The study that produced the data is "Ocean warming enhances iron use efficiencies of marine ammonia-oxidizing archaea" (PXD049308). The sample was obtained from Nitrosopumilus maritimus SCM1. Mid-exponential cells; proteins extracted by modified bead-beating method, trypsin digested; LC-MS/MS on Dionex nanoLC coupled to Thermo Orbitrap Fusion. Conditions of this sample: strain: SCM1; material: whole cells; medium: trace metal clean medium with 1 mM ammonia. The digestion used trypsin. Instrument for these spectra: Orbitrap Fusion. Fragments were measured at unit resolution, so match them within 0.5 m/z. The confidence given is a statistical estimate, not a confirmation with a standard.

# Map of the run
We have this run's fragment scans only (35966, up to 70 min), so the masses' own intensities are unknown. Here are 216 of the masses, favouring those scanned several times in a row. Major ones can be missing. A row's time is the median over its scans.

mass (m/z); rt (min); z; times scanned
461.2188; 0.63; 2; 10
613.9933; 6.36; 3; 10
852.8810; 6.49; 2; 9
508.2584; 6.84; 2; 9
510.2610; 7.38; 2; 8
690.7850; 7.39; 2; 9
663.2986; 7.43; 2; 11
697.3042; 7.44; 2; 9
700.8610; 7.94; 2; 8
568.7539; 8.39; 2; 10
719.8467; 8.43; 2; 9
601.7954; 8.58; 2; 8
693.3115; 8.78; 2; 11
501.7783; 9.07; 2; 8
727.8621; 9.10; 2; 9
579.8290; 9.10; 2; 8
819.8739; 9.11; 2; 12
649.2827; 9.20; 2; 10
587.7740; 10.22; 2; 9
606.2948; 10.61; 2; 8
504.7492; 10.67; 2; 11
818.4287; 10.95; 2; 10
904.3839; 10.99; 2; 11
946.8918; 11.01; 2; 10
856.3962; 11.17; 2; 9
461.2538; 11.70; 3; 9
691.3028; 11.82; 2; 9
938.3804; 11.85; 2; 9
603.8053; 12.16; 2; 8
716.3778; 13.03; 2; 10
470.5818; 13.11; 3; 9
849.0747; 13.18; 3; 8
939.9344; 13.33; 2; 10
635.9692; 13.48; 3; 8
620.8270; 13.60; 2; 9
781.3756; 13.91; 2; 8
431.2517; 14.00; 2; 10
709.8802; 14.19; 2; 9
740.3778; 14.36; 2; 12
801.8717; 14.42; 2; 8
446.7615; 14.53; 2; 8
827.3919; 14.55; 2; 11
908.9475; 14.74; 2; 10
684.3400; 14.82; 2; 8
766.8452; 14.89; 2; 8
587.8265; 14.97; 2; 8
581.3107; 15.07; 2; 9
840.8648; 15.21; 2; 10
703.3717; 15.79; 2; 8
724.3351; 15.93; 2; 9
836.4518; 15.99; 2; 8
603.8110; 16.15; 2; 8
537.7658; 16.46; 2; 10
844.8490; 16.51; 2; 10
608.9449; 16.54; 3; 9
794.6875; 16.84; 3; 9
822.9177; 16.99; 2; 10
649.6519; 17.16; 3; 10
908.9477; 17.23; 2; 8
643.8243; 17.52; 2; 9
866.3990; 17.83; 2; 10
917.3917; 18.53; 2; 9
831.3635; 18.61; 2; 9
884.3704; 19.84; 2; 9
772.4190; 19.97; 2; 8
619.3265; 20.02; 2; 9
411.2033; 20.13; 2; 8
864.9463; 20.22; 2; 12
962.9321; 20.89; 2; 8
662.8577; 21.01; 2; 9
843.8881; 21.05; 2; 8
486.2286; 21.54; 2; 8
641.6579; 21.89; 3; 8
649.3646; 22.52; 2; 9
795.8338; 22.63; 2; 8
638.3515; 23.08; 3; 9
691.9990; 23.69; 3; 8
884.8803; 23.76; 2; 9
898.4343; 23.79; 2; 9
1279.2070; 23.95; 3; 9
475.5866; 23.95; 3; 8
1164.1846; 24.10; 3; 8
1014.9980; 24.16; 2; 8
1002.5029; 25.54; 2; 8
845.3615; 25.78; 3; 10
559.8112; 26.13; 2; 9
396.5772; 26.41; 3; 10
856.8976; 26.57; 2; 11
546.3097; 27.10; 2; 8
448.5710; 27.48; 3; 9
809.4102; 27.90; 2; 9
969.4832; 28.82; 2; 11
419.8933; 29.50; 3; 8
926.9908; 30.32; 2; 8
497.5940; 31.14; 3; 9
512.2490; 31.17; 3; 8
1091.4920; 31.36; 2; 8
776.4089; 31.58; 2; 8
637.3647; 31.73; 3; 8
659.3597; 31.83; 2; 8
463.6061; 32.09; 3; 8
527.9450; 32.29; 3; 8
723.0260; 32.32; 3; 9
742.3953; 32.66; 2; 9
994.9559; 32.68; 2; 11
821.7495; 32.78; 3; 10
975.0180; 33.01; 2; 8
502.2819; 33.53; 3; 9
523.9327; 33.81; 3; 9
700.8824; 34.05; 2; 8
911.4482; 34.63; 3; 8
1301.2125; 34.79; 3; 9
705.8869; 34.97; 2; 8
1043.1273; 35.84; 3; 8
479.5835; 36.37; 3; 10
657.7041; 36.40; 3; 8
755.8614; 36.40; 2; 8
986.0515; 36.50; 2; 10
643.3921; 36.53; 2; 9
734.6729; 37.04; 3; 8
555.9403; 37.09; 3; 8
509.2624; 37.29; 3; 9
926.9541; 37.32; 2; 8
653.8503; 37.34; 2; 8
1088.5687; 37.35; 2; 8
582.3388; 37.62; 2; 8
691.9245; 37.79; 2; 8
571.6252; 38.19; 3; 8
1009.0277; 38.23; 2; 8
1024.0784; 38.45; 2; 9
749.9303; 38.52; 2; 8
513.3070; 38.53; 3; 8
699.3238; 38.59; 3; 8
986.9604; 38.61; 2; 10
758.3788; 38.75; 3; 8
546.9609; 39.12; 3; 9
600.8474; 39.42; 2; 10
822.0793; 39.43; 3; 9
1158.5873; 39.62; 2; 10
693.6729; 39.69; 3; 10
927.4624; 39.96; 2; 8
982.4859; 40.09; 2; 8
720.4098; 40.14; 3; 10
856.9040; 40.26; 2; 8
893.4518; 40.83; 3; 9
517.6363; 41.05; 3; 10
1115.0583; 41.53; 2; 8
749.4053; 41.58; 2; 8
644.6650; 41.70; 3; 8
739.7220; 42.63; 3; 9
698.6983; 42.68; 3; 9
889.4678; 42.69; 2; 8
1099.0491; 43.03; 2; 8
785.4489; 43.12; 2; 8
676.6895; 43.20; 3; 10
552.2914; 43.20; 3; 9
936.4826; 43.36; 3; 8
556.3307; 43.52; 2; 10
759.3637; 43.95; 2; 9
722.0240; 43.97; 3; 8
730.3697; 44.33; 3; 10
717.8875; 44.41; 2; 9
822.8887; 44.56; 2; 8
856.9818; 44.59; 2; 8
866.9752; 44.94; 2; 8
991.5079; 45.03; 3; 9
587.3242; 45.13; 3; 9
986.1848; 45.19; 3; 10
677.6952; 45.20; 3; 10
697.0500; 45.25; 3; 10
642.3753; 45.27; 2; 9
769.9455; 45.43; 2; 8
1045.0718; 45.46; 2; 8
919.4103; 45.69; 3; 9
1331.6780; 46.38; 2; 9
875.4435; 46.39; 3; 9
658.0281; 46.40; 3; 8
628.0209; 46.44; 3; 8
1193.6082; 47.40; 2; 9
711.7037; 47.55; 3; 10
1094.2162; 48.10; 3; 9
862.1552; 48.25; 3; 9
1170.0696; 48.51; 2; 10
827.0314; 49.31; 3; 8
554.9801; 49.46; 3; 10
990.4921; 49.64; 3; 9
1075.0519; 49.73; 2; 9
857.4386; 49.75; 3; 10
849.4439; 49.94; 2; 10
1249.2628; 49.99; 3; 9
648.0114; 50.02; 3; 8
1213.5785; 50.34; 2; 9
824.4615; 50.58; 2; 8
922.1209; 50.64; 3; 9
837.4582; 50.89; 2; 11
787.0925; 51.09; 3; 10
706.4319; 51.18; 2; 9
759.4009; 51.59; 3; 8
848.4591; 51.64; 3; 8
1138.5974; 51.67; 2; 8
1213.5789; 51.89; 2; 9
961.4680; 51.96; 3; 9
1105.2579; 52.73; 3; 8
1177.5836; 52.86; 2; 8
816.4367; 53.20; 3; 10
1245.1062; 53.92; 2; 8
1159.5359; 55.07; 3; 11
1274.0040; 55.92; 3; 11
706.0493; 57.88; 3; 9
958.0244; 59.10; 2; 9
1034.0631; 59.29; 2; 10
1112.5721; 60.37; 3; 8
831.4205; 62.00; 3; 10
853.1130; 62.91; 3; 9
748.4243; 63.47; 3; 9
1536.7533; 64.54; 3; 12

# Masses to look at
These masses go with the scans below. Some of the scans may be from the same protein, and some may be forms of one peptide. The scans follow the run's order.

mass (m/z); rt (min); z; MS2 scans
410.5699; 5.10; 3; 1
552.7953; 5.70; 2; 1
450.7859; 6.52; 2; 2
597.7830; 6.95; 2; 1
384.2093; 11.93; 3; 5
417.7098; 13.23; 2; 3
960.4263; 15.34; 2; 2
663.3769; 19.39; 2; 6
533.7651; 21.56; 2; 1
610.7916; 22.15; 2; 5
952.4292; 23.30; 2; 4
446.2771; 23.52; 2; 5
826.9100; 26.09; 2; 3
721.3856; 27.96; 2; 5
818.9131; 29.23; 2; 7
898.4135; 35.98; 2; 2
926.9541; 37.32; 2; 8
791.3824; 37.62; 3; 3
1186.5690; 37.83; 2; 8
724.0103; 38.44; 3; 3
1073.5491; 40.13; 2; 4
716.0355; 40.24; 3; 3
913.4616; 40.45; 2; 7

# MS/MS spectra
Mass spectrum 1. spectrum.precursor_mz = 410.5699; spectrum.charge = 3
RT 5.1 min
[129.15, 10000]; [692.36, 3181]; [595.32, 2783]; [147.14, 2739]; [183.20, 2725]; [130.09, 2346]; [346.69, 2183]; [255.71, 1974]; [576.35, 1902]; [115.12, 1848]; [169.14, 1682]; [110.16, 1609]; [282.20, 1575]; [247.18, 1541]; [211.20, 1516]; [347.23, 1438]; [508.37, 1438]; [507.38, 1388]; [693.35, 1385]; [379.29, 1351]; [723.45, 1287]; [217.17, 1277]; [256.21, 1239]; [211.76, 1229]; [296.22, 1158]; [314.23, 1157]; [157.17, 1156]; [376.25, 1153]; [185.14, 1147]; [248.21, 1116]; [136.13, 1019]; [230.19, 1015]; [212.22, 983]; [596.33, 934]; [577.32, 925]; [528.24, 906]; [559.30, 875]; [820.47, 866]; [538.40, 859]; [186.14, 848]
Ions assigned: none made
Sequence: unknown

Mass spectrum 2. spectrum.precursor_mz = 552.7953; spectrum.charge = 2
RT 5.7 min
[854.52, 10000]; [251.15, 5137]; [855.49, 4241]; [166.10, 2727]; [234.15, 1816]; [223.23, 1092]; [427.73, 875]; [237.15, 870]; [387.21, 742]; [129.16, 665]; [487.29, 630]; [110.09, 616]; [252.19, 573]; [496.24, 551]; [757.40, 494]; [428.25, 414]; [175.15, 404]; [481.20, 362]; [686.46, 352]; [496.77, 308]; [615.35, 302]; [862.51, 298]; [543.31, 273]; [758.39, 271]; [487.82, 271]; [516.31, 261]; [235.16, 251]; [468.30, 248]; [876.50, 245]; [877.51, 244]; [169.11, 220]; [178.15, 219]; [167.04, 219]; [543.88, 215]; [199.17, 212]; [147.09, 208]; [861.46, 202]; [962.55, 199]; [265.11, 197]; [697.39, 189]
Ions assigned:
| m/z | ion |
|---|---|
| 110.09 | H immonium |
| 175.15 | y1 |
| 223.23 | a2 |
| 234.15 | b2-NH3 |
| 251.15 | b2 |
| 387.21 | y3 |
| 427.73 | y8++ |
| 496.24 | y9++ |
| 516.31 | y4 |
| 543.88 | p-H2O++ |
| 615.35 | y5 |
| 686.46 | y6 |
| 757.40 | y7 |
| 758.39 | y7 isotope |
| 854.52 | y8 |
| 855.49 | y8 isotope |
Sequence: IHPAAVEPDR (99%)
Source protein: Metal cation transporter (Nmar_1662, A9A1P3)

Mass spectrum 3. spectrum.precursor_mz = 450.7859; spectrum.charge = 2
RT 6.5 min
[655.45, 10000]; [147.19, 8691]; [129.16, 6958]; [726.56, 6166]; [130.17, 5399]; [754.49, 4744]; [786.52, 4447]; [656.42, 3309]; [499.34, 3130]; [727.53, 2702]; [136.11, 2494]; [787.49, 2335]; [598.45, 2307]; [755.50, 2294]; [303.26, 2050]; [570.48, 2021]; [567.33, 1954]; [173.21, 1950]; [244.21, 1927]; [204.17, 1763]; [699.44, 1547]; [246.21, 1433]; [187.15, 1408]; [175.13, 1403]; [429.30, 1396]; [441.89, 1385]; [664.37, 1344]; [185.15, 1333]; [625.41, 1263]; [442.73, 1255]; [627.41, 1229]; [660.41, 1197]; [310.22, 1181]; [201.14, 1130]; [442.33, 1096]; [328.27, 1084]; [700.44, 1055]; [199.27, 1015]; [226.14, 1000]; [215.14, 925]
Ions assigned:
| m/z | ion |
|---|---|
| 129.16 | a1 or y1-H2O |
| 147.19 | y1 |
| 246.21 | y2 |
| 303.26 | y3 |
| 328.27 | b7++ |
| 441.89 | p-H2O++ |
| 499.34 | b5 |
| 598.45 | b6 |
| 627.41 | a7 |
| 655.45 | b7 |
| 656.42 | b7 isotope |
| 754.49 | b8 |
| 755.50 | b8 isotope |
Sequence: RGTIAVGVK (95%)
Source protein: Proteasome endopeptidase complex (Nmar_0811, A9A5J6)

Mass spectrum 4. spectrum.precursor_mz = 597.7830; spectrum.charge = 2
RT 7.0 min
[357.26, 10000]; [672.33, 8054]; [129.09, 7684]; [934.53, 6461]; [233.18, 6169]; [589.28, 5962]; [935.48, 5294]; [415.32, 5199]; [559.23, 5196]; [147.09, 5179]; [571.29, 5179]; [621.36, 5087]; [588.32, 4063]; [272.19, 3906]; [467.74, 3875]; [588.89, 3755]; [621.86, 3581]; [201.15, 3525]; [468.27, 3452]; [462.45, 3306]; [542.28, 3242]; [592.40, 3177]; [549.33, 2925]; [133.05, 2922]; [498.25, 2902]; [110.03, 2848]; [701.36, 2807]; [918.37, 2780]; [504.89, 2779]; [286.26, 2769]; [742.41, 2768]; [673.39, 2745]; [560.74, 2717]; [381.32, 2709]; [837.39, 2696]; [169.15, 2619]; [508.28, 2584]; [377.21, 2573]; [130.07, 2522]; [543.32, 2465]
Ions assigned:
| m/z | ion |
|---|---|
| 233.18 | a2 |
| 467.74 | y8++ |
| 588.89 | p-H2O++ |
| 742.41 | b7 |
| 837.39 | y7 |
| 934.53 | y8 |
Sequence: M[Oxidation]LPAQQGYDR (90%)
Source protein: Proteasome endopeptidase complex (Nmar_0811, A9A5J6)

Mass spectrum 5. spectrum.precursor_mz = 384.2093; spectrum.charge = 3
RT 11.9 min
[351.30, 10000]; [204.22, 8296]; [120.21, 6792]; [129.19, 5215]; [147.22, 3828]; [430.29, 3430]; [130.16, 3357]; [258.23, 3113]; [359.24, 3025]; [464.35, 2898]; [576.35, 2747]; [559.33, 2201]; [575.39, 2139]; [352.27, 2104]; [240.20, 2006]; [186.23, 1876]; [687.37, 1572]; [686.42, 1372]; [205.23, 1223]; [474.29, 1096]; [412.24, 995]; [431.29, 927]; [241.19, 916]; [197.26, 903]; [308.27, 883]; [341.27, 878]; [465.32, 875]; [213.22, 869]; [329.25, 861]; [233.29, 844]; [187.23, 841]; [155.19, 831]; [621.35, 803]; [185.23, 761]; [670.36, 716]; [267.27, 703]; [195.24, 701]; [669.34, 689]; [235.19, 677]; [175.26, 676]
Ions assigned:
| m/z | ion |
|---|---|
| 120.21 | F immonium |
| 129.19 | y1-H2O |
| 147.22 | y1 |
| 186.23 | y2-H2O |
| 204.22 | y2 |
| 240.20 | b2-H2O |
| 258.23 | b2 |
| 341.27 | b3-H2O |
| 351.30 | y3 |
| 352.27 | y3 isotope |
| 359.24 | b3 |
| 412.24 | b4-H2O |
| 430.29 | b4 |
| 431.29 | b4 isotope |
| 464.35 | y4 |
| 465.32 | y4 isotope |
| 474.29 | b8++ |
| 559.33 | b5 |
| 575.39 | y5-NH3 |
| 669.34 | b6-H2O |
| 670.36 | b6-NH3 |
| 687.37 | b6 |
Sequence: KETAEQIFGK (99%)
Source protein: DNA topoisomerase I-fused to SWI domain (Nmar_1611, A9A629)

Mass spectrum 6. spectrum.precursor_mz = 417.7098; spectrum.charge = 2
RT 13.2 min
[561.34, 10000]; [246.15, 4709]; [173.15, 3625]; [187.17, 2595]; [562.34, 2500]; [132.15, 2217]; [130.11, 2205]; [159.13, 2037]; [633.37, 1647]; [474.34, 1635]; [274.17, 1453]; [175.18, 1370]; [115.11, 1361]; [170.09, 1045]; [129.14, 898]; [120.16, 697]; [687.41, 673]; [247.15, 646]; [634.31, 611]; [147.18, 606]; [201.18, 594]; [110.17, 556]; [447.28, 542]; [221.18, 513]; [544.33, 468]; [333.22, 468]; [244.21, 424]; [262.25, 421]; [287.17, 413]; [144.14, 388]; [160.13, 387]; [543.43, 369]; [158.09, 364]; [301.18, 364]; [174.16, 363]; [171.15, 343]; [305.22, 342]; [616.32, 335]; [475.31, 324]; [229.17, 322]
Ions assigned:
| m/z | ion |
|---|---|
| 158.09 | y1-NH3 |
| 159.13 | W immonium |
| 175.18 | y1 |
| 246.15 | a2 |
| 274.17 | b2 |
| 287.17 | y2-NH3 |
| 333.22 | a3 |
| 474.34 | y4 |
| 475.31 | y4 isotope |
| 543.43 | y5-H2O |
| 544.33 | y5-NH3 |
| 561.34 | y5 |
| 562.34 | y5 isotope |
Sequence: SWSGLER (99%)
Source protein: Galactose-1-phosphate uridylyltransferase (Nmar_0538, A9A221)

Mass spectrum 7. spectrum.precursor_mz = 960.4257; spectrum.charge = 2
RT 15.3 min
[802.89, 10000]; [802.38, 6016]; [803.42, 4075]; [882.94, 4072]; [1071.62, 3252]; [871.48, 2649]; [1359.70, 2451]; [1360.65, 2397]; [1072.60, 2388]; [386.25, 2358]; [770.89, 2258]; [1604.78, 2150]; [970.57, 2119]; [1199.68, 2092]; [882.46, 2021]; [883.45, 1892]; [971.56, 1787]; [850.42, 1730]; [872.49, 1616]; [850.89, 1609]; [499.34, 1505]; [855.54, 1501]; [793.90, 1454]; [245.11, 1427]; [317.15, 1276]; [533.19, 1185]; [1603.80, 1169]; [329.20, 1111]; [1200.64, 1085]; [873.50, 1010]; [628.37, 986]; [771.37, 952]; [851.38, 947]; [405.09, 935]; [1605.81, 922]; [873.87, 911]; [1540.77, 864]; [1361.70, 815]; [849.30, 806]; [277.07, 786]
Ions assigned:
| m/z | ion |
|---|---|
| 317.15 | b3 |
| 329.20 | y3 |
| 386.25 | y4 |
| 499.34 | y5 |
| 533.19 | a5 |
| 628.37 | y6 |
| 802.38 | y14++ |
| 849.30 | b7 |
| 871.48 | y8 |
| 872.49 | y8 isotope |
| 882.46 | y15++ |
| 970.57 | y9 |
| 1071.62 | y10 |
| 1072.60 | y10 isotope |
| 1199.68 | y11 |
| 1200.64 | y11 isotope |
| 1359.70 | y12 |
| 1360.65 | y12 isotope |
| 1603.80 | y14 |
Sequence: GVC[Carbamidomethyl]PM[Oxidation]C[Carbamidomethyl]QTVNEEIGGPR (99%)
Source protein: Galactose-1-phosphate uridylyltransferase (Nmar_0538, A9A221)

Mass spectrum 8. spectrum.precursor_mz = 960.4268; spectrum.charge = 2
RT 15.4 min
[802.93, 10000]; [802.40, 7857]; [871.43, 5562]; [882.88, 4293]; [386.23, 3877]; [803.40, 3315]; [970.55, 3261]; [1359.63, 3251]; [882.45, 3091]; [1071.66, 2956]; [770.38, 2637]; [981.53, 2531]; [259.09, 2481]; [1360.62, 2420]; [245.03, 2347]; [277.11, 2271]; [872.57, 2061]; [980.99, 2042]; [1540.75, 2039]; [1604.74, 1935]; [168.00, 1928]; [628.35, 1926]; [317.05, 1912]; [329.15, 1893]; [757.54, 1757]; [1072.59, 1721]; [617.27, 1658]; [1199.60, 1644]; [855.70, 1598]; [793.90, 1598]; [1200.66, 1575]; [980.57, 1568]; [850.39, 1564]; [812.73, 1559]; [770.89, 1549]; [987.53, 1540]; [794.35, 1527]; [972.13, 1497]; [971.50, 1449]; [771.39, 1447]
Same precursor as scan 7 and at about the same time. Shared peaks include that scan's y6, y8, y9, y10, y11, y12, y14++ and y15++.
Ions assigned:
| m/z | ion |
|---|---|
| 317.05 | b3 |
| 329.15 | y3 |
| 386.23 | y4 |
| 628.35 | y6 |
| 757.54 | y7 |
| 802.40 | y14++ |
| 871.43 | y8 |
| 872.57 | y8 isotope |
| 882.45 | y15++ |
| 970.55 | y9 |
| 971.50 | y9 isotope |
| 1071.66 | y10 |
| 1072.59 | y10 isotope |
| 1199.60 | y11 |
| 1359.63 | y12 |
| 1360.62 | y12 isotope |
Sequence: GVC[Carbamidomethyl]PM[Oxidation]C[Carbamidomethyl]QTVNEEIGGPR (99%)
Source protein: Galactose-1-phosphate uridylyltransferase (Nmar_0538, A9A221)

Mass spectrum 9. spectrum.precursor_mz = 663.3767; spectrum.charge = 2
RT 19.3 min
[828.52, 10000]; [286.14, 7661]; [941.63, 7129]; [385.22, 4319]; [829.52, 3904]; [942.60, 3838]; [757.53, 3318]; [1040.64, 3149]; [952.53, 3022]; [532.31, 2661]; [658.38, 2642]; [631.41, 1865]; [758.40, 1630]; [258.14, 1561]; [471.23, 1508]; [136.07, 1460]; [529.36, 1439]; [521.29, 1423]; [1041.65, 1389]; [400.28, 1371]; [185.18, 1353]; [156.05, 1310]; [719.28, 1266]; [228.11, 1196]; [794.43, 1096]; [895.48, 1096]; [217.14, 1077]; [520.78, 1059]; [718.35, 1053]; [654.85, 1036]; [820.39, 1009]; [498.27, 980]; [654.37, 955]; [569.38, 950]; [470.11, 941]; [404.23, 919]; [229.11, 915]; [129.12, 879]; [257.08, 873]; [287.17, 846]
Ions assigned:
| m/z | ion |
|---|---|
| 156.05 | b2-NH3 |
| 258.14 | a3 |
| 286.14 | b3 |
| 385.22 | b4 |
| 400.28 | y3 |
| 471.23 | y8++ |
| 498.27 | b5 |
| 521.29 | y9++ |
| 529.36 | y4 |
| 569.38 | b6 |
| 654.37 | p-H2O++ |
| 658.38 | y5 |
| 757.53 | y6 |
| 758.40 | y6 isotope |
| 828.52 | y7 |
| 829.52 | y7 isotope |
| 941.63 | y8 |
| 942.60 | y8 isotope |
| 1040.64 | y9 |
| 1041.65 | y9 isotope |
Sequence: DGIVIAVEEKPR (99%)
Source protein: Proteasome endopeptidase complex (Nmar_0811, A9A5J6)

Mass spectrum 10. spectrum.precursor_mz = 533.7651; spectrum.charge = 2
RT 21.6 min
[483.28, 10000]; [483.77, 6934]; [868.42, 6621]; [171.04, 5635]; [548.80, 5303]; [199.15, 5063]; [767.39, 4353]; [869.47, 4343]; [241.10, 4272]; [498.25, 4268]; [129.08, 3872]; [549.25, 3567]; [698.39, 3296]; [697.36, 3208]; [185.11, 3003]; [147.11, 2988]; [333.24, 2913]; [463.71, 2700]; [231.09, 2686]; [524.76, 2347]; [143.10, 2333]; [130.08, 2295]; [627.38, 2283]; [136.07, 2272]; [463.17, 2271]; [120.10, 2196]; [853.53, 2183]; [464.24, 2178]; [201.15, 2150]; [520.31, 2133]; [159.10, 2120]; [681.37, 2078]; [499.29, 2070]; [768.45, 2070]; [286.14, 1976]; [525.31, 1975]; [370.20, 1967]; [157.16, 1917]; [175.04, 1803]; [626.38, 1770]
Ions assigned:
| m/z | ion |
|---|---|
| 120.10 | F immonium |
| 129.08 | y1-H2O |
| 147.11 | y1 |
| 159.10 | W immonium |
| 171.04 | a2 |
| 199.15 | b2 |
| 333.24 | y2 |
| 483.28 | y8++ |
| 498.25 | b5-H2O |
| 524.76 | p-H2O++ |
| 767.39 | y6 |
| 768.45 | y6 isotope |
| 868.42 | y7 |
| 869.47 | y7 isotope |
Sequence: TPTSEFAWK (99%)
Source protein: Protoheme IX farnesyltransferase (ctaB, A9A5W6)

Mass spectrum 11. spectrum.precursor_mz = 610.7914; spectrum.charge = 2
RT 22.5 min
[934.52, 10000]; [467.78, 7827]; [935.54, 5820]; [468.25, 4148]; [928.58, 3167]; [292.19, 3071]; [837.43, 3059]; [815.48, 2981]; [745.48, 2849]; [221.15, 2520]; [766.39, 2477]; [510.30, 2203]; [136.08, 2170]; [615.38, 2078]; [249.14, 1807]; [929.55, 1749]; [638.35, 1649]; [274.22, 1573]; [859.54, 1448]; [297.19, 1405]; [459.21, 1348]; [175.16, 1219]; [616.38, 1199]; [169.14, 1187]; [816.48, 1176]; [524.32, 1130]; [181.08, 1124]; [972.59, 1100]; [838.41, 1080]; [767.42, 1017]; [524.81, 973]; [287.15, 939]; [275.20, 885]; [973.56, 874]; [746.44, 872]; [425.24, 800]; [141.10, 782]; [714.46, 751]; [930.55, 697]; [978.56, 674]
Compared with scan 4, this peptide measures about 26.02 Da heavier. Shared peaks include that scan's y7, y8 and y8++.
Ions assigned:
| m/z | ion |
|---|---|
| 136.08 | Y immonium |
| 175.16 | y1 |
| 287.15 | b2 |
| 467.78 | y8++ |
| 510.30 | y4 |
| 524.32 | y9++ |
| 638.35 | y5 |
| 766.39 | y6 |
| 767.42 | y6 isotope |
| 837.43 | y7 |
| 838.41 | y7 isotope |
| 934.52 | y8 |
| 935.54 | y8 isotope |
Sequence: [Acetyl]-MLPAQQGYDR (99%)
Source protein: Proteasome endopeptidase complex (Nmar_0811, A9A5J6)

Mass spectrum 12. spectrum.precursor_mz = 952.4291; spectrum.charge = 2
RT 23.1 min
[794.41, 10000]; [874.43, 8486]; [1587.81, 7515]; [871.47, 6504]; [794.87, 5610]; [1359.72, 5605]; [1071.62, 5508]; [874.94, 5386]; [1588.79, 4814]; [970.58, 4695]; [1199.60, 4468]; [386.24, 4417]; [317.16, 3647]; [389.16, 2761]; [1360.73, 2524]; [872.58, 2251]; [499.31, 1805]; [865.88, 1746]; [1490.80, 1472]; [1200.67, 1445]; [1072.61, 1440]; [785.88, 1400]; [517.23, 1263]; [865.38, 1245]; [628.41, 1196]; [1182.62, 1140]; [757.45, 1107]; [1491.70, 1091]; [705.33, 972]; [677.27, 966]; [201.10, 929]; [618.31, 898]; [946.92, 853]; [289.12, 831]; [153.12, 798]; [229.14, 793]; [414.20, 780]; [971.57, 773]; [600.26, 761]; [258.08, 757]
Against scan 7, the neutral mass is about 15.99 Da lighter. Shared peaks include that scan's y4, y5, y6, y8, y9, y10, y11 and y12. Shifted by that mass, divided by the ion's charge: that scan's y14 to 1587.81, y14++ to 794.41, y15++ to 874.43.
Ions assigned:
| m/z | ion |
|---|---|
| 289.12 | a3 |
| 317.16 | b3 |
| 386.24 | y4 |
| 414.20 | b4 |
| 499.31 | y5 |
| 517.23 | a5 |
| 600.26 | y11++ |
| 628.41 | y6 |
| 677.27 | a6 |
| 705.33 | b6 |
| 757.45 | y7 |
| 794.41 | y14++ |
| 871.47 | y8 |
| 872.58 | y8 isotope |
| 874.43 | y15++ |
| 970.58 | y9 |
| 971.57 | y9 isotope |
| 1071.62 | y10 |
| 1072.61 | y10 isotope |
| 1182.62 | y11-NH3 |
| 1199.60 | y11 |
| 1200.67 | y11 isotope |
| 1359.72 | y12 |
| 1360.73 | y12 isotope |
| 1490.80 | y13 |
| 1491.70 | y13 isotope |
| 1587.81 | y14 |
| 1588.79 | y14 isotope |
Sequence: GVC[Carbamidomethyl]PMC[Carbamidomethyl]QTVNEEIGGPR (99%)
Source protein: Galactose-1-phosphate uridylyltransferase (Nmar_0538, A9A221)

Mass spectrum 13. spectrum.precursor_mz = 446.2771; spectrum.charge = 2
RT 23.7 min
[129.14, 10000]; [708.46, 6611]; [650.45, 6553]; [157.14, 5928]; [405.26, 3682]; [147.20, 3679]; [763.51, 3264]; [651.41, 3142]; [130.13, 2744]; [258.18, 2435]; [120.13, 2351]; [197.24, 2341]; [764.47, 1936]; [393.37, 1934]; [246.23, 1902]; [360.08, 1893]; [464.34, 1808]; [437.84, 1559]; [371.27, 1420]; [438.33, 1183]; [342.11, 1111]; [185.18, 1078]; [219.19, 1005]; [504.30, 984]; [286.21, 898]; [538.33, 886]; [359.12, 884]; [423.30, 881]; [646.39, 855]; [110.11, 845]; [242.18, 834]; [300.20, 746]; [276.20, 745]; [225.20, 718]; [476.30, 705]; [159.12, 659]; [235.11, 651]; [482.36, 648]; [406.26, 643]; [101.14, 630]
Ions assigned:
| m/z | ion |
|---|---|
| 101.14 | a1 |
| 120.13 | F immonium |
| 129.14 | y1-H2O |
| 147.20 | y1 |
| 159.12 | W immonium |
| 225.20 | b2-NH3 |
| 242.18 | b2 |
| 246.23 | y2 |
| 393.37 | y3 |
| 464.34 | y4 |
| 482.36 | b4-NH3 |
| 646.39 | b5 |
| 650.45 | y5 |
| 651.41 | y5 isotope |
| 763.51 | y6 |
| 764.47 | y6 isotope |
Sequence: KIWAFVK (99%)
Source protein: DNA topoisomerase I-fused to SWI domain (Nmar_1611, A9A629)

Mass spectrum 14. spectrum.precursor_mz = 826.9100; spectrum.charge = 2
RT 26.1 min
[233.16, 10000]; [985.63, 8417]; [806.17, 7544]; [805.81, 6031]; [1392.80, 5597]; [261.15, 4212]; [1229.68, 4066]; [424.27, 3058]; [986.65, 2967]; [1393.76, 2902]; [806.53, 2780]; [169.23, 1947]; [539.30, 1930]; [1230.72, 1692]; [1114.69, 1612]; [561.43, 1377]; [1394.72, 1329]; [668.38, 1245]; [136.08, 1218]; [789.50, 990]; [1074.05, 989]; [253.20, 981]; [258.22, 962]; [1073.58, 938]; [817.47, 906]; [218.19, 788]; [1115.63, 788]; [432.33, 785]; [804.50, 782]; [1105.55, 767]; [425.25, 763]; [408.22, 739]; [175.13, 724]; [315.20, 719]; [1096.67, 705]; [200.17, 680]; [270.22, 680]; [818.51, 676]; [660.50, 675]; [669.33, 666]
Ions assigned:
| m/z | ion |
|---|---|
| 136.08 | Y immonium |
| 200.17 | y2-H2O |
| 218.19 | y2 |
| 233.16 | a2 |
| 261.15 | b2 |
| 424.27 | b3 |
| 425.25 | b3 isotope |
| 432.33 | y4 |
| 539.30 | b4 |
| 561.43 | y5 |
| 660.50 | y6 |
| 668.38 | b5 |
| 669.33 | b5 isotope |
| 789.50 | y7 |
| 985.63 | y9 |
| 986.65 | y9 isotope |
| 1096.67 | y10-H2O |
| 1114.69 | y10 |
| 1115.63 | y10 isotope |
| 1229.68 | y11 |
| 1230.72 | y11 isotope |
| 1392.80 | y12 |
| 1393.76 | y12 isotope |
Sequence: M[Oxidation]IYDEPVEVETIAK (99%)
Source protein: Proteasome endopeptidase complex (Nmar_0811, A9A5J6)

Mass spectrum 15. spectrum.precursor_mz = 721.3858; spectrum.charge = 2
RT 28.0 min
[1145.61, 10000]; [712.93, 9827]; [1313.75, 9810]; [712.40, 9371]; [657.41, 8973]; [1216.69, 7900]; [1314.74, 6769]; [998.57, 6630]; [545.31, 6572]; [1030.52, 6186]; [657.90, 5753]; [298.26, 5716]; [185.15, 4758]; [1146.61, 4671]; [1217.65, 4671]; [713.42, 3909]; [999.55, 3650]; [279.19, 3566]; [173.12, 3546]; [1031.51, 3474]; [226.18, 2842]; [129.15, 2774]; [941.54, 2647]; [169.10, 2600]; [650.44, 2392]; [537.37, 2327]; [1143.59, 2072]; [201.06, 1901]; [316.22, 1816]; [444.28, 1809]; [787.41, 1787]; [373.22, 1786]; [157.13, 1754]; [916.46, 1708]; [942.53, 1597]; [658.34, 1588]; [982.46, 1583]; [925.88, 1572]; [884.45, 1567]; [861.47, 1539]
Ions assigned:
| m/z | ion |
|---|---|
| 157.13 | y1-H2O |
| 226.18 | b2 |
| 279.19 | b3-H2O |
| 444.28 | b4 |
| 537.37 | y5 |
| 650.44 | y6 |
| 657.41 | y13++ |
| 712.40 | p-H2O++ |
| 884.45 | y8 |
| 941.54 | y9 |
| 942.53 | y9 isotope |
| 998.57 | y10 |
| 999.55 | y10 isotope |
| 1145.61 | y11 |
| 1146.61 | y11 isotope |
| 1216.69 | y12 |
| 1217.65 | y12 isotope |
| 1313.75 | y13 |
| 1314.74 | y13 isotope |
Sequence: KPAFGGYAISFAGR (99%)
Source protein: DNA topoisomerase I-fused to SWI domain (Nmar_1611, A9A629)

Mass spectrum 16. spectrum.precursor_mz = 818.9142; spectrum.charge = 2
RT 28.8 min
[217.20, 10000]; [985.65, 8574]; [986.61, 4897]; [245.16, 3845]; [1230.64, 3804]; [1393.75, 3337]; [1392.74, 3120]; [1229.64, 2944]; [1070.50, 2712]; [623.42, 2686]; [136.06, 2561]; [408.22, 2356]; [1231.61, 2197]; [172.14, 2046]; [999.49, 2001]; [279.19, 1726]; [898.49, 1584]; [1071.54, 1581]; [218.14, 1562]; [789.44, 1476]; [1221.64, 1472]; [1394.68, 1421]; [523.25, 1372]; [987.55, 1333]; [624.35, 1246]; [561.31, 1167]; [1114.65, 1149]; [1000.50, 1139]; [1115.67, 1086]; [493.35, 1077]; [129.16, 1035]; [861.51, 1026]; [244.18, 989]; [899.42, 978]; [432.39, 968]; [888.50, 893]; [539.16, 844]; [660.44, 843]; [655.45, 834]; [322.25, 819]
Compared with scan 14, this peptide measures about 15.99 Da lighter. Shared peaks include scan 14's y4, y5, y6, y7, y9, y10, y11 and y12. Shifted by that mass: scan 14's b2 to 245.16, b3 to 408.22, b4 to 523.25.
Ions assigned:
| m/z | ion |
|---|---|
| 129.16 | y1-H2O |
| 136.06 | Y immonium |
| 217.20 | a2 |
| 218.14 | y2 |
| 245.16 | b2 |
| 408.22 | b3 |
| 432.39 | y4 |
| 493.35 | y9++ |
| 523.25 | b4 |
| 561.31 | y5 |
| 660.44 | y6 |
| 789.44 | y7 |
| 888.50 | y8 |
| 985.65 | y9 |
| 986.61 | y9 isotope |
| 1114.65 | y10 |
| 1229.64 | y11 |
| 1392.74 | y12 |
| 1393.75 | y12 isotope |
Sequence: MIYDEPVEVETIAK (99%)
Source protein: Proteasome endopeptidase complex (Nmar_0811, A9A5J6)

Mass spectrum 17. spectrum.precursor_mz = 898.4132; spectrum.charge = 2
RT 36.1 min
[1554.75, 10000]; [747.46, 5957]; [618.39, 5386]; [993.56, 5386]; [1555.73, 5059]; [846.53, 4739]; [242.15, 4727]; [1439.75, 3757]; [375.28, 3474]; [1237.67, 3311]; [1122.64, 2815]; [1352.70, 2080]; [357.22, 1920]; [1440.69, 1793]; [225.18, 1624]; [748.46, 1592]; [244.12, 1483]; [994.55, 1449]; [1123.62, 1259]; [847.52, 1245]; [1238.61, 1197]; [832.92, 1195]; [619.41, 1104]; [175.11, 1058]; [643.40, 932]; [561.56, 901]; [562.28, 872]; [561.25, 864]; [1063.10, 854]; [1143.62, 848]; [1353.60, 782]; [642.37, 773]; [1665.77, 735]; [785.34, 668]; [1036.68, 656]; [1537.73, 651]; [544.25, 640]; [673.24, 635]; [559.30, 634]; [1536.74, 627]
Ions assigned:
| m/z | ion |
|---|---|
| 175.11 | y1 |
| 225.18 | b2-NH3 |
| 242.15 | b2 |
| 357.22 | b3 |
| 375.28 | y3 |
| 544.25 | y4-NH3 |
| 559.30 | b5 |
| 561.25 | y4 |
| 618.39 | y5 |
| 747.46 | y6 |
| 748.46 | y6 isotope |
| 785.34 | b7-H2O |
| 832.92 | y14-H2O++ |
| 846.53 | y7 |
| 847.52 | y7 isotope |
| 993.56 | y8 |
| 994.55 | y8 isotope |
| 1122.64 | y9 |
| 1123.62 | y9 isotope |
| 1237.67 | y10 |
| 1238.61 | y10 isotope |
| 1352.70 | y11 |
| 1353.60 | y11 isotope |
| 1439.75 | y12 |
| 1440.69 | y12 isotope |
| 1536.74 | y13-H2O |
| 1537.73 | y13-NH3 |
| 1554.75 | y13 |
| 1555.73 | y13 isotope |
| 1665.77 | y14-NH3 |
Sequence: LQDSDDEFVEGWSIR (99%)
Source protein: Galactose-1-phosphate uridylyltransferase (Nmar_0538, A9A221)

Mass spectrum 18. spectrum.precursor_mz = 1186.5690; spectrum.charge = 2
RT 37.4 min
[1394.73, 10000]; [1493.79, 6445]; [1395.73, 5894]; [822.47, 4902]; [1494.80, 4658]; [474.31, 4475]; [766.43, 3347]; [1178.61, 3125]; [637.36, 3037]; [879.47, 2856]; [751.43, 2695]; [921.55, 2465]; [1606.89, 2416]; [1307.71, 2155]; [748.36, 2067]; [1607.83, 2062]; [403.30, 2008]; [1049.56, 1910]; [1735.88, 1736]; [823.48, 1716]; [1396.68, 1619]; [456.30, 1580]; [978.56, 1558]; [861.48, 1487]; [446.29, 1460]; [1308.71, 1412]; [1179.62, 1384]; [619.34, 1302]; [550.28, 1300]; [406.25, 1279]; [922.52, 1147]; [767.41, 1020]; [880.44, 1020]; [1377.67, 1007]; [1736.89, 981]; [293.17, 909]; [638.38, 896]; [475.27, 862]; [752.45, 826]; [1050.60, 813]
Ions assigned:
| m/z | ion |
|---|---|
| 403.30 | y4 |
| 446.29 | a5 |
| 456.30 | b5-H2O or y5-H2O |
| 474.31 | y5 or b5 |
| 619.34 | b6-H2O or y6-H2O |
| 637.36 | y6 or b6 |
| 748.36 | b7-H2O |
| 751.43 | y7 |
| 752.45 | y7 isotope |
| 766.43 | b7 |
| 767.41 | b7 isotope |
| 822.47 | y8 |
| 823.48 | y8 isotope |
| 861.48 | b8-H2O |
| 879.47 | b8 |
| 880.44 | b8 isotope |
| 921.55 | y9 |
| 922.52 | y9 isotope |
| 978.56 | b9 |
| 1049.56 | y10 |
| 1050.60 | y10 isotope |
| 1178.61 | y11 |
| 1179.62 | y11 isotope |
| 1307.71 | y12 |
| 1308.71 | y12 isotope |
| 1377.67 | y13-NH3 |
| 1394.73 | y13 |
| 1395.73 | y13 isotope |
| 1493.79 | y14 |
| 1494.80 | y14 isotope |
| 1606.89 | y15 |
| 1607.83 | y15 isotope |
| 1735.88 | y16 or b16 |
Sequence: TDSGLYEIVSEEQVANYANAAK (99%)
Source protein: Proteasome endopeptidase complex (Nmar_0811, A9A5J6)

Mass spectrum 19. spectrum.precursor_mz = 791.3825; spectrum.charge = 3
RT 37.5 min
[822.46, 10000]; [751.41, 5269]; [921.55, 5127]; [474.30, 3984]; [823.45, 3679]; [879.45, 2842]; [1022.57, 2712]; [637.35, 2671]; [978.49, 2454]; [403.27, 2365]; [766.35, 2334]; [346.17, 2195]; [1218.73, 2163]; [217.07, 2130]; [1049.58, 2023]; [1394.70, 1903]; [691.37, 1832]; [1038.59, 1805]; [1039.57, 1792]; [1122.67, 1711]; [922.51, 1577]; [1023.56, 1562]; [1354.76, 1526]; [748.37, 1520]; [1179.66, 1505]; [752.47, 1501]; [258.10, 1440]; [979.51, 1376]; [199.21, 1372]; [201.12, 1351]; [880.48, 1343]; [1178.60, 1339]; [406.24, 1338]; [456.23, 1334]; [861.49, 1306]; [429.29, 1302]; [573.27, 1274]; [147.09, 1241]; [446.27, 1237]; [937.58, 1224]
The same neutral mass as scan 18, at another charge and at about the same time. Recurring here: that scan's b9, y4, y7, y8, y9, y10, y11 and y13.
Ions assigned:
| m/z | ion |
|---|---|
| 147.09 | y1 |
| 199.21 | b2-H2O |
| 201.12 | y2-NH3 |
| 217.07 | b2 |
| 403.27 | y4 |
| 446.27 | a5 |
| 456.23 | b5-H2O or y5-H2O |
| 474.30 | y5 or b5 |
| 637.35 | y6 or b6 |
| 748.37 | b7-H2O |
| 751.41 | y7 |
| 752.47 | y7 isotope |
| 766.35 | b7 |
| 822.46 | y8 |
| 823.45 | y8 isotope |
| 861.49 | b8-H2O |
| 879.45 | b8 |
| 880.48 | b8 isotope |
| 921.55 | y9 |
| 922.51 | y9 isotope |
| 978.49 | b9 |
| 979.51 | b9 isotope |
| 1049.58 | y10 |
| 1178.60 | y11 |
| 1394.70 | y13 |
Sequence: TDSGLYEIVSEEQVANYANAAK (99%)
Source protein: Proteasome endopeptidase complex (Nmar_0811, A9A5J6)

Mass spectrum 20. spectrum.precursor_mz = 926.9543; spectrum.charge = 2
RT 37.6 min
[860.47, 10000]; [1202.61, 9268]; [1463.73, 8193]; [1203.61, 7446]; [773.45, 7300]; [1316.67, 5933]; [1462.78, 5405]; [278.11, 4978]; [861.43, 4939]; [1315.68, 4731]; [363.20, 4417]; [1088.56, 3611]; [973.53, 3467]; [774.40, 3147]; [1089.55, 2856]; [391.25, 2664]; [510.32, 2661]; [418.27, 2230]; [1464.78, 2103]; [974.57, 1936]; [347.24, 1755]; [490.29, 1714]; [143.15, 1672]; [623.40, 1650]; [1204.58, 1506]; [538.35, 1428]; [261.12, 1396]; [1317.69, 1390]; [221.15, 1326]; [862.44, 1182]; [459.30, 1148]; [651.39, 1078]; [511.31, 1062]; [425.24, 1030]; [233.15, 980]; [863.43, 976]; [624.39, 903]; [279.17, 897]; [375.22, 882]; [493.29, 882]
Ions assigned:
| m/z | ion |
|---|---|
| 221.15 | b2 |
| 261.12 | b3-NH3 |
| 278.11 | b3 |
| 347.24 | y3 |
| 363.20 | a4 |
| 391.25 | b4 |
| 418.27 | y4 |
| 510.32 | a5 |
| 538.35 | b5 |
| 623.40 | a6 |
| 651.39 | b6 |
| 773.45 | y7 |
| 774.40 | y7 isotope |
| 860.47 | y8 |
| 861.43 | y8 isotope |
| 973.53 | y9 |
| 974.57 | y9 isotope |
| 1088.56 | y10 |
| 1089.55 | y10 isotope |
| 1202.61 | y11 |
| 1203.61 | y11 isotope |
| 1315.68 | y12 |
| 1462.78 | y13 |
Sequence: GYGIFLNDISPEEAAEK (99%)
Source protein: Galactose-1-phosphate uridylyltransferase (Nmar_0538, A9A221)

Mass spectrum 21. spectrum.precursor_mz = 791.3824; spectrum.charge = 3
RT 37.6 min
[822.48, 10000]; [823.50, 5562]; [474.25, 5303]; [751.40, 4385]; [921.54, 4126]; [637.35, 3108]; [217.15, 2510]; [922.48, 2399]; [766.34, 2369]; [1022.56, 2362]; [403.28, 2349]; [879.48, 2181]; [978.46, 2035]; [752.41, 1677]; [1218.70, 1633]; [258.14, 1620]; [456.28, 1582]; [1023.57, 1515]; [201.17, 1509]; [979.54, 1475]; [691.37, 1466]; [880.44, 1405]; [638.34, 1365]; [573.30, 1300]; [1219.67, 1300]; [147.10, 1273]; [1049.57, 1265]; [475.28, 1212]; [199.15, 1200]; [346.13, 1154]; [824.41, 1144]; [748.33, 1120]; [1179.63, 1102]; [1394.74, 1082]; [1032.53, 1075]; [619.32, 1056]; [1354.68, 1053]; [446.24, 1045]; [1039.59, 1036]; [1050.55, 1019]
The same precursor as scan 19 and at about the same time. The peaks in common include that scan's b9, y1, y4, y7, y8, y9, y10 and y13.
Ions assigned:
| m/z | ion |
|---|---|
| 147.10 | y1 |
| 199.15 | b2-H2O |
| 201.17 | y2-NH3 |
| 217.15 | b2 |
| 403.28 | y4 |
| 446.24 | a5 |
| 456.28 | b5-H2O or y5-H2O |
| 474.25 | b5 or y5 |
| 619.32 | b6-H2O or y6-H2O |
| 637.35 | y6 or b6 |
| 748.33 | b7-H2O |
| 751.40 | y7 |
| 752.41 | y7 isotope |
| 766.34 | b7 |
| 822.48 | y8 |
| 823.50 | y8 isotope |
| 879.48 | b8 |
| 880.44 | b8 isotope |
| 921.54 | y9 |
| 922.48 | y9 isotope |
| 978.46 | b9 |
| 979.54 | b9 isotope |
| 1032.53 | y10-NH3 |
| 1049.57 | y10 |
| 1050.55 | y10 isotope |
| 1394.74 | y13 |
Sequence: TDSGLYEIVSEEQVANYANAAK (99%)
Source protein: Proteasome endopeptidase complex (Nmar_0811, A9A5J6)

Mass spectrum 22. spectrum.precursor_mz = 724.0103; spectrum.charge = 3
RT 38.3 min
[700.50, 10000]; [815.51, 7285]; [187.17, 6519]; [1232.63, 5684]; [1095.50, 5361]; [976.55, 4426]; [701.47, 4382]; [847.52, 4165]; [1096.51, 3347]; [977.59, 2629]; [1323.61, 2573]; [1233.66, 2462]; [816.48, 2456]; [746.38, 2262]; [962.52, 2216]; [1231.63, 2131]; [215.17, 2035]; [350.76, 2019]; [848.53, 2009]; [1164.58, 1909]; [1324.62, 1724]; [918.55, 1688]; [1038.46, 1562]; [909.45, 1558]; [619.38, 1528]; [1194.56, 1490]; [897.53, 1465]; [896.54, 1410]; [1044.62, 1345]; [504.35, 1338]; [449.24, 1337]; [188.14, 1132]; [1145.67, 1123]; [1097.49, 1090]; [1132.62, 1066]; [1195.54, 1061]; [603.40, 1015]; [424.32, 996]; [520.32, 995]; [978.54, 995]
Ions assigned:
| m/z | ion |
|---|---|
| 350.76 | y6++ |
| 424.32 | y7++ |
| 504.35 | y4 |
| 603.40 | y5 |
| 700.50 | y6 |
| 701.47 | y6 isotope |
| 746.38 | b6 |
| 847.52 | y7 |
| 848.53 | y7 isotope |
| 909.45 | b7 |
| 976.55 | y8 |
| 977.59 | y8 isotope |
| 1038.46 | b8 |
| 1095.50 | b9 |
| 1096.51 | b9 isotope |
| 1132.62 | y10 |
| 1194.56 | b10 |
| 1195.54 | b10 isotope |
| 1323.61 | b11 |
| 1324.62 | b11 isotope |
Sequence: DRPDFDYEGVEFPVEISR (99%)
Source protein: Phosphoesterase PA-phosphatase related (Nmar_0501, A9A1Y4)

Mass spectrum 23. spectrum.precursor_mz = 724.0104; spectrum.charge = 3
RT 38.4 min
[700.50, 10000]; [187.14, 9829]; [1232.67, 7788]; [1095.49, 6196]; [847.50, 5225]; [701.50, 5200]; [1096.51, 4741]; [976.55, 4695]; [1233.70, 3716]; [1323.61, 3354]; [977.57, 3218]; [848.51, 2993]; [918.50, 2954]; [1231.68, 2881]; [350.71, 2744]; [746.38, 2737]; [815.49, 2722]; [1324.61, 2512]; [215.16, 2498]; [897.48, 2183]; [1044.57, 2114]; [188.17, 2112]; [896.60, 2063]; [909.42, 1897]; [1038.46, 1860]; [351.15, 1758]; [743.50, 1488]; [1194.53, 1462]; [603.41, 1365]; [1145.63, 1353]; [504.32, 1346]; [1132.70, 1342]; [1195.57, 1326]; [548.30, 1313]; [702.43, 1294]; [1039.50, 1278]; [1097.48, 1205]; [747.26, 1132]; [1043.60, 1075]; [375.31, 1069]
The same precursor as scan 22 and at about the same time. Shared peaks include scan 22's b11, y4, y5, y6, y6++, y7, y8 and y10.
Ions assigned:
| m/z | ion |
|---|---|
| 350.71 | y6++ |
| 375.31 | y3 |
| 504.32 | y4 |
| 548.30 | b9++ |
| 603.41 | y5 |
| 700.50 | y6 |
| 701.50 | y6 isotope |
| 746.38 | b6 |
| 747.26 | b6 isotope |
| 847.50 | y7 |
| 848.51 | y7 isotope |
| 909.42 | b7 |
| 976.55 | y8 |
| 977.57 | y8 isotope |
| 1038.46 | b8 |
| 1039.50 | b8 isotope |
| 1095.49 | b9 |
| 1096.51 | b9 isotope |
| 1132.70 | y10 |
| 1194.53 | b10 |
| 1195.57 | b10 isotope |
| 1323.61 | b11 |
| 1324.61 | b11 isotope |
Sequence: DRPDFDYEGVEFPVEISR (99%)
Source protein: Phosphoesterase PA-phosphatase related (Nmar_0501, A9A1Y4)

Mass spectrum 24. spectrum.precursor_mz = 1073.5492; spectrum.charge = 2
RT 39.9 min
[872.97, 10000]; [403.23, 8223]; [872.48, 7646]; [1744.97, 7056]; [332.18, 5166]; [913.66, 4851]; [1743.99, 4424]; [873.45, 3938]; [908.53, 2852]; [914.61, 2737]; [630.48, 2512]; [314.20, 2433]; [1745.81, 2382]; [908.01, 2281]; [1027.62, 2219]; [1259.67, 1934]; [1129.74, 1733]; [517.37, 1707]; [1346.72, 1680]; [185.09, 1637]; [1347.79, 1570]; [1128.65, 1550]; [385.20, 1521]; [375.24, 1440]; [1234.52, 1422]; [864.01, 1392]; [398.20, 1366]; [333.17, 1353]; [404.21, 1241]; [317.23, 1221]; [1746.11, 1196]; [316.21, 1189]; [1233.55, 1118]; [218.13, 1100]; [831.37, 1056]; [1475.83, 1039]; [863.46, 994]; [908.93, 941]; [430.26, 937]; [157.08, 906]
Ions assigned:
| m/z | ion |
|---|---|
| 157.08 | a2 |
| 185.09 | b2 |
| 218.13 | y2 |
| 314.20 | b3-H2O |
| 317.23 | y3 |
| 332.18 | b3 |
| 375.24 | a4 |
| 385.20 | b4-H2O |
| 403.23 | b4 |
| 404.21 | b4 isotope |
| 430.26 | y4 |
| 517.37 | y5 |
| 630.48 | y6 |
| 863.46 | y17-H2O++ |
| 872.48 | y17++ |
| 908.01 | y18++ |
| 913.66 | y9 |
| 914.61 | y9 isotope |
| 1027.62 | y10 |
| 1128.65 | y11 |
| 1233.55 | b12 |
| 1259.67 | y12 |
| 1346.72 | y13 |
| 1347.79 | y13 isotope |
| 1475.83 | y14 |
| 1743.99 | y17 |
Sequence: SPFAPGNESMTNPSVLSLVAK (99%)
Source protein: Galactose-1-phosphate uridylyltransferase (Nmar_0538, A9A221)

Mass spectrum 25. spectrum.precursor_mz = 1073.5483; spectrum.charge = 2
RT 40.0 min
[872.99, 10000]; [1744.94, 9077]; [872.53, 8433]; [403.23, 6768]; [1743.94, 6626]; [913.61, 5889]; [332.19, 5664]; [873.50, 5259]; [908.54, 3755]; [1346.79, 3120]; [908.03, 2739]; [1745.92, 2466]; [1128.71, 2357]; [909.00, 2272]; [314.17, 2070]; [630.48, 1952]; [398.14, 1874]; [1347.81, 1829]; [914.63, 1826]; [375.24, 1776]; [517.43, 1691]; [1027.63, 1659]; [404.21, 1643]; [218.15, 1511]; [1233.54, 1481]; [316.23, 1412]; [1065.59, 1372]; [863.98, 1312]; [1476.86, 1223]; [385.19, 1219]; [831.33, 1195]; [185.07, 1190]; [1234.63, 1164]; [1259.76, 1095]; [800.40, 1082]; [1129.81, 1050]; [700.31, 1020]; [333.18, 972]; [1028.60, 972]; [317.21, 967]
The same precursor as scan 24 and at about the same time. The peaks in common include scan 24's y9, y10, y11, y12, y13, y17, y17++ and y18++.
Ions assigned:
| m/z | ion |
|---|---|
| 185.07 | b2 |
| 218.15 | y2 |
| 314.17 | b3-H2O |
| 317.21 | y3 |
| 332.19 | b3 |
| 375.24 | a4 |
| 385.19 | b4-H2O |
| 403.23 | b4 |
| 404.21 | b4 isotope |
| 517.43 | y5 |
| 630.48 | y6 |
| 800.40 | b8 |
| 872.53 | y17++ |
| 908.03 | y18++ |
| 913.61 | y9 |
| 914.63 | y9 isotope |
| 1027.63 | y10 |
| 1028.60 | y10 isotope |
| 1128.71 | y11 |
| 1129.81 | y11 isotope |
| 1233.54 | b12 |
| 1234.63 | b12 isotope |
| 1259.76 | y12 |
| 1346.79 | y13 |
| 1347.81 | y13 isotope |
| 1743.94 | y17 |
Sequence: SPFAPGNESMTNPSVLSLVAK (99%)
Source protein: Galactose-1-phosphate uridylyltransferase (Nmar_0538, A9A221)

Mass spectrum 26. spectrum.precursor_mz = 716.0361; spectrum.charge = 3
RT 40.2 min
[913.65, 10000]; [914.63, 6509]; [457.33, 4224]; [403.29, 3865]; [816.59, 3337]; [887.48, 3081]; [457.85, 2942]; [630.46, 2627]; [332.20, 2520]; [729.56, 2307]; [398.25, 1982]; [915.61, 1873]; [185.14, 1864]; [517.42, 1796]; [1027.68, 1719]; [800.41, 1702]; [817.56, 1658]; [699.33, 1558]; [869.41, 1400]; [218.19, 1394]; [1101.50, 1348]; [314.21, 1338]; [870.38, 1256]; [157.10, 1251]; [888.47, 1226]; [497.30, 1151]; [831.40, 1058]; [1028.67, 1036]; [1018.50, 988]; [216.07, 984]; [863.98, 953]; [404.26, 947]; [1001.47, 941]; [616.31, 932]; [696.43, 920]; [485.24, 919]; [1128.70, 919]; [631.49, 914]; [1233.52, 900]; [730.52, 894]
The same neutral mass as scan 24, at another charge and at about the same time. Recurring here: scan 24's b4, b12, y2, y5, y6, y9, y10 and y11.
Ions assigned:
| m/z | ion |
|---|---|
| 157.10 | a2 |
| 185.14 | b2 |
| 218.19 | y2 |
| 314.21 | b3-H2O |
| 332.20 | b3 |
| 403.29 | b4 |
| 404.26 | b4 isotope |
| 457.33 | y9++ |
| 517.42 | y5 |
| 630.46 | y6 |
| 631.49 | y6 isotope |
| 729.56 | y7 |
| 730.52 | y7 isotope |
| 800.41 | b8 |
| 816.59 | y8 |
| 817.56 | y8 isotope |
| 869.41 | b9-H2O |
| 887.48 | b9 |
| 888.47 | b9 isotope |
| 913.65 | y9 |
| 914.63 | y9 isotope |
| 1001.47 | b10-NH3 |
| 1018.50 | b10 |
| 1027.68 | y10 |
| 1028.67 | y10 isotope |
| 1101.50 | b11-H2O |
| 1128.70 | y11 |
| 1233.52 | b12 |
Sequence: SPFAPGNESMTNPSVLSLVAK (98%)
Source protein: Galactose-1-phosphate uridylyltransferase (Nmar_0538, A9A221)

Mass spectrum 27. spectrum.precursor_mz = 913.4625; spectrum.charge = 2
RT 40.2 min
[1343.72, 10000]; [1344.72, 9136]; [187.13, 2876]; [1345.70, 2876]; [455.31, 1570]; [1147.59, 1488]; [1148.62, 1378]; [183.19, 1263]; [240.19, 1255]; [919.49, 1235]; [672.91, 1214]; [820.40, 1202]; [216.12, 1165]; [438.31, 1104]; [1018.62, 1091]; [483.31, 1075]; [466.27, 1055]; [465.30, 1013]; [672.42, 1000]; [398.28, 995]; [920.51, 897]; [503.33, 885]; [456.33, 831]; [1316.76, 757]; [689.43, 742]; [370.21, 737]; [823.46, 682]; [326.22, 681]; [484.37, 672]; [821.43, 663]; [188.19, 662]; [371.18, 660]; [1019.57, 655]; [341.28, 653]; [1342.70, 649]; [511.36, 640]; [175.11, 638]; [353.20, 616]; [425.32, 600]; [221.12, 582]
Ions assigned:
| m/z | ion |
|---|---|
| 175.11 | y1 |
| 216.12 | b2 |
| 353.20 | b4-NH3 |
| 370.21 | b4 |
| 455.31 | a5 |
| 465.30 | b5-H2O |
| 466.27 | b5-NH3 |
| 483.31 | b5 |
| 503.33 | y4 |
| 672.42 | y12++ or y6-NH3 |
| 689.43 | y6 |
| 820.40 | y7 |
| 821.43 | y7 isotope |
| 919.49 | y8 |
| 920.51 | y8 isotope |
| 1018.62 | y9 |
| 1019.57 | y9 isotope |
| 1147.59 | y10 |
| 1343.72 | y12 |
| 1344.72 | y12 isotope |
Sequence: NTGPIPVEVVMADVNDR (99%)
Source protein: Metal cation transporter (Nmar_1662, A9A1P3)

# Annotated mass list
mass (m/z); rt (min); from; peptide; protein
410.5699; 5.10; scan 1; unassigned; -
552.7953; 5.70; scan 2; IHPAAVEPDR; Metal cation transporter (A9A1P3)
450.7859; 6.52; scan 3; RGTIAVGVK; Proteasome endopeptidase complex (A9A5J6)
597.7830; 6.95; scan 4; M[Oxidation]LPAQQGYDR; Proteasome endopeptidase complex (A9A5J6)
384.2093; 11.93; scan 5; KETAEQIFGK; DNA topoisomerase I-fused to SWI domain (A9A629)
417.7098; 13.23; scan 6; SWSGLER; Galactose-1-phosphate uridylyltransferase (A9A221)
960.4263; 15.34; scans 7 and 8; GVC[Carbamidomethyl]PM[Oxidation]C[Carbamidomethyl]QTVNEEIGGPR; Galactose-1-phosphate uridylyltransferase (A9A221)
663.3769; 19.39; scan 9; DGIVIAVEEKPR; Proteasome endopeptidase complex (A9A5J6)
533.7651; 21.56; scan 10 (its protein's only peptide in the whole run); TPTSEFAWK; ctaB (rests on one peptide)
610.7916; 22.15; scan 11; [Acetyl]-MLPAQQGYDR; Proteasome endopeptidase complex (A9A5J6)
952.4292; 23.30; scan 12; GVC[Carbamidomethyl]PMC[Carbamidomethyl]QTVNEEIGGPR; Galactose-1-phosphate uridylyltransferase (A9A221)
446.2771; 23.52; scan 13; KIWAFVK; DNA topoisomerase I-fused to SWI domain (A9A629)
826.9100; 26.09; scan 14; M[Oxidation]IYDEPVEVETIAK; Proteasome endopeptidase complex (A9A5J6)
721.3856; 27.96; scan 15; KPAFGGYAISFAGR; DNA topoisomerase I-fused to SWI domain (A9A629)
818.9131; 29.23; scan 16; MIYDEPVEVETIAK; Proteasome endopeptidase complex (A9A5J6)
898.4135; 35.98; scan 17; LQDSDDEFVEGWSIR; Galactose-1-phosphate uridylyltransferase (A9A221)
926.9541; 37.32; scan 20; GYGIFLNDISPEEAAEK; Galactose-1-phosphate uridylyltransferase (A9A221)
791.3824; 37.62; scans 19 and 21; TDSGLYEIVSEEQVANYANAAK; Proteasome endopeptidase complex (A9A5J6)
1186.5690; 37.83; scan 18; TDSGLYEIVSEEQVANYANAAK; Proteasome endopeptidase complex (A9A5J6)
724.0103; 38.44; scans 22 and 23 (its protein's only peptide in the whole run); DRPDFDYEGVEFPVEISR; Phosphoesterase PA-phosphatase related (A9A1Y4) (rests on one peptide)
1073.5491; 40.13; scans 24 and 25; SPFAPGNESMTNPSVLSLVAK; Galactose-1-phosphate uridylyltransferase (A9A221)
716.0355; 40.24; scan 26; SPFAPGNESMTNPSVLSLVAK; Galactose-1-phosphate uridylyltransferase (A9A221)
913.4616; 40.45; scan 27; NTGPIPVEVVMADVNDR; Metal cation transporter (A9A1P3)

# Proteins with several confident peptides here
- Scans 2 and 27: 2 peptides of Metal cation transporter (Nmar_1662, A9A1P3). These scans cover residues 65-91 of its 392 residues.
- Scans 3, 4, 9, 11, 14, 16, 18, 19 and 21: 5 peptides of Proteasome endopeptidase complex (Nmar_0811, A9A5J6). These scans cover residues 1-10, 33-41, 44-55, 100-113 and 216-237 of its 245 residues.
- Scans 5, 13 and 15: 3 peptides of DNA topoisomerase I-fused to SWI domain (Nmar_1611, A9A629). These scans cover residues 37-60 and 71-77 of its 84 residues.
- Scans 6, 7, 8, 12, 17, 20, 24, 25 and 26: 5 peptides of Galactose-1-phosphate uridylyltransferase (Nmar_0538, A9A221). These scans cover residues 29-49, 56-70, 191-207 and 299-322 of its 338 residues.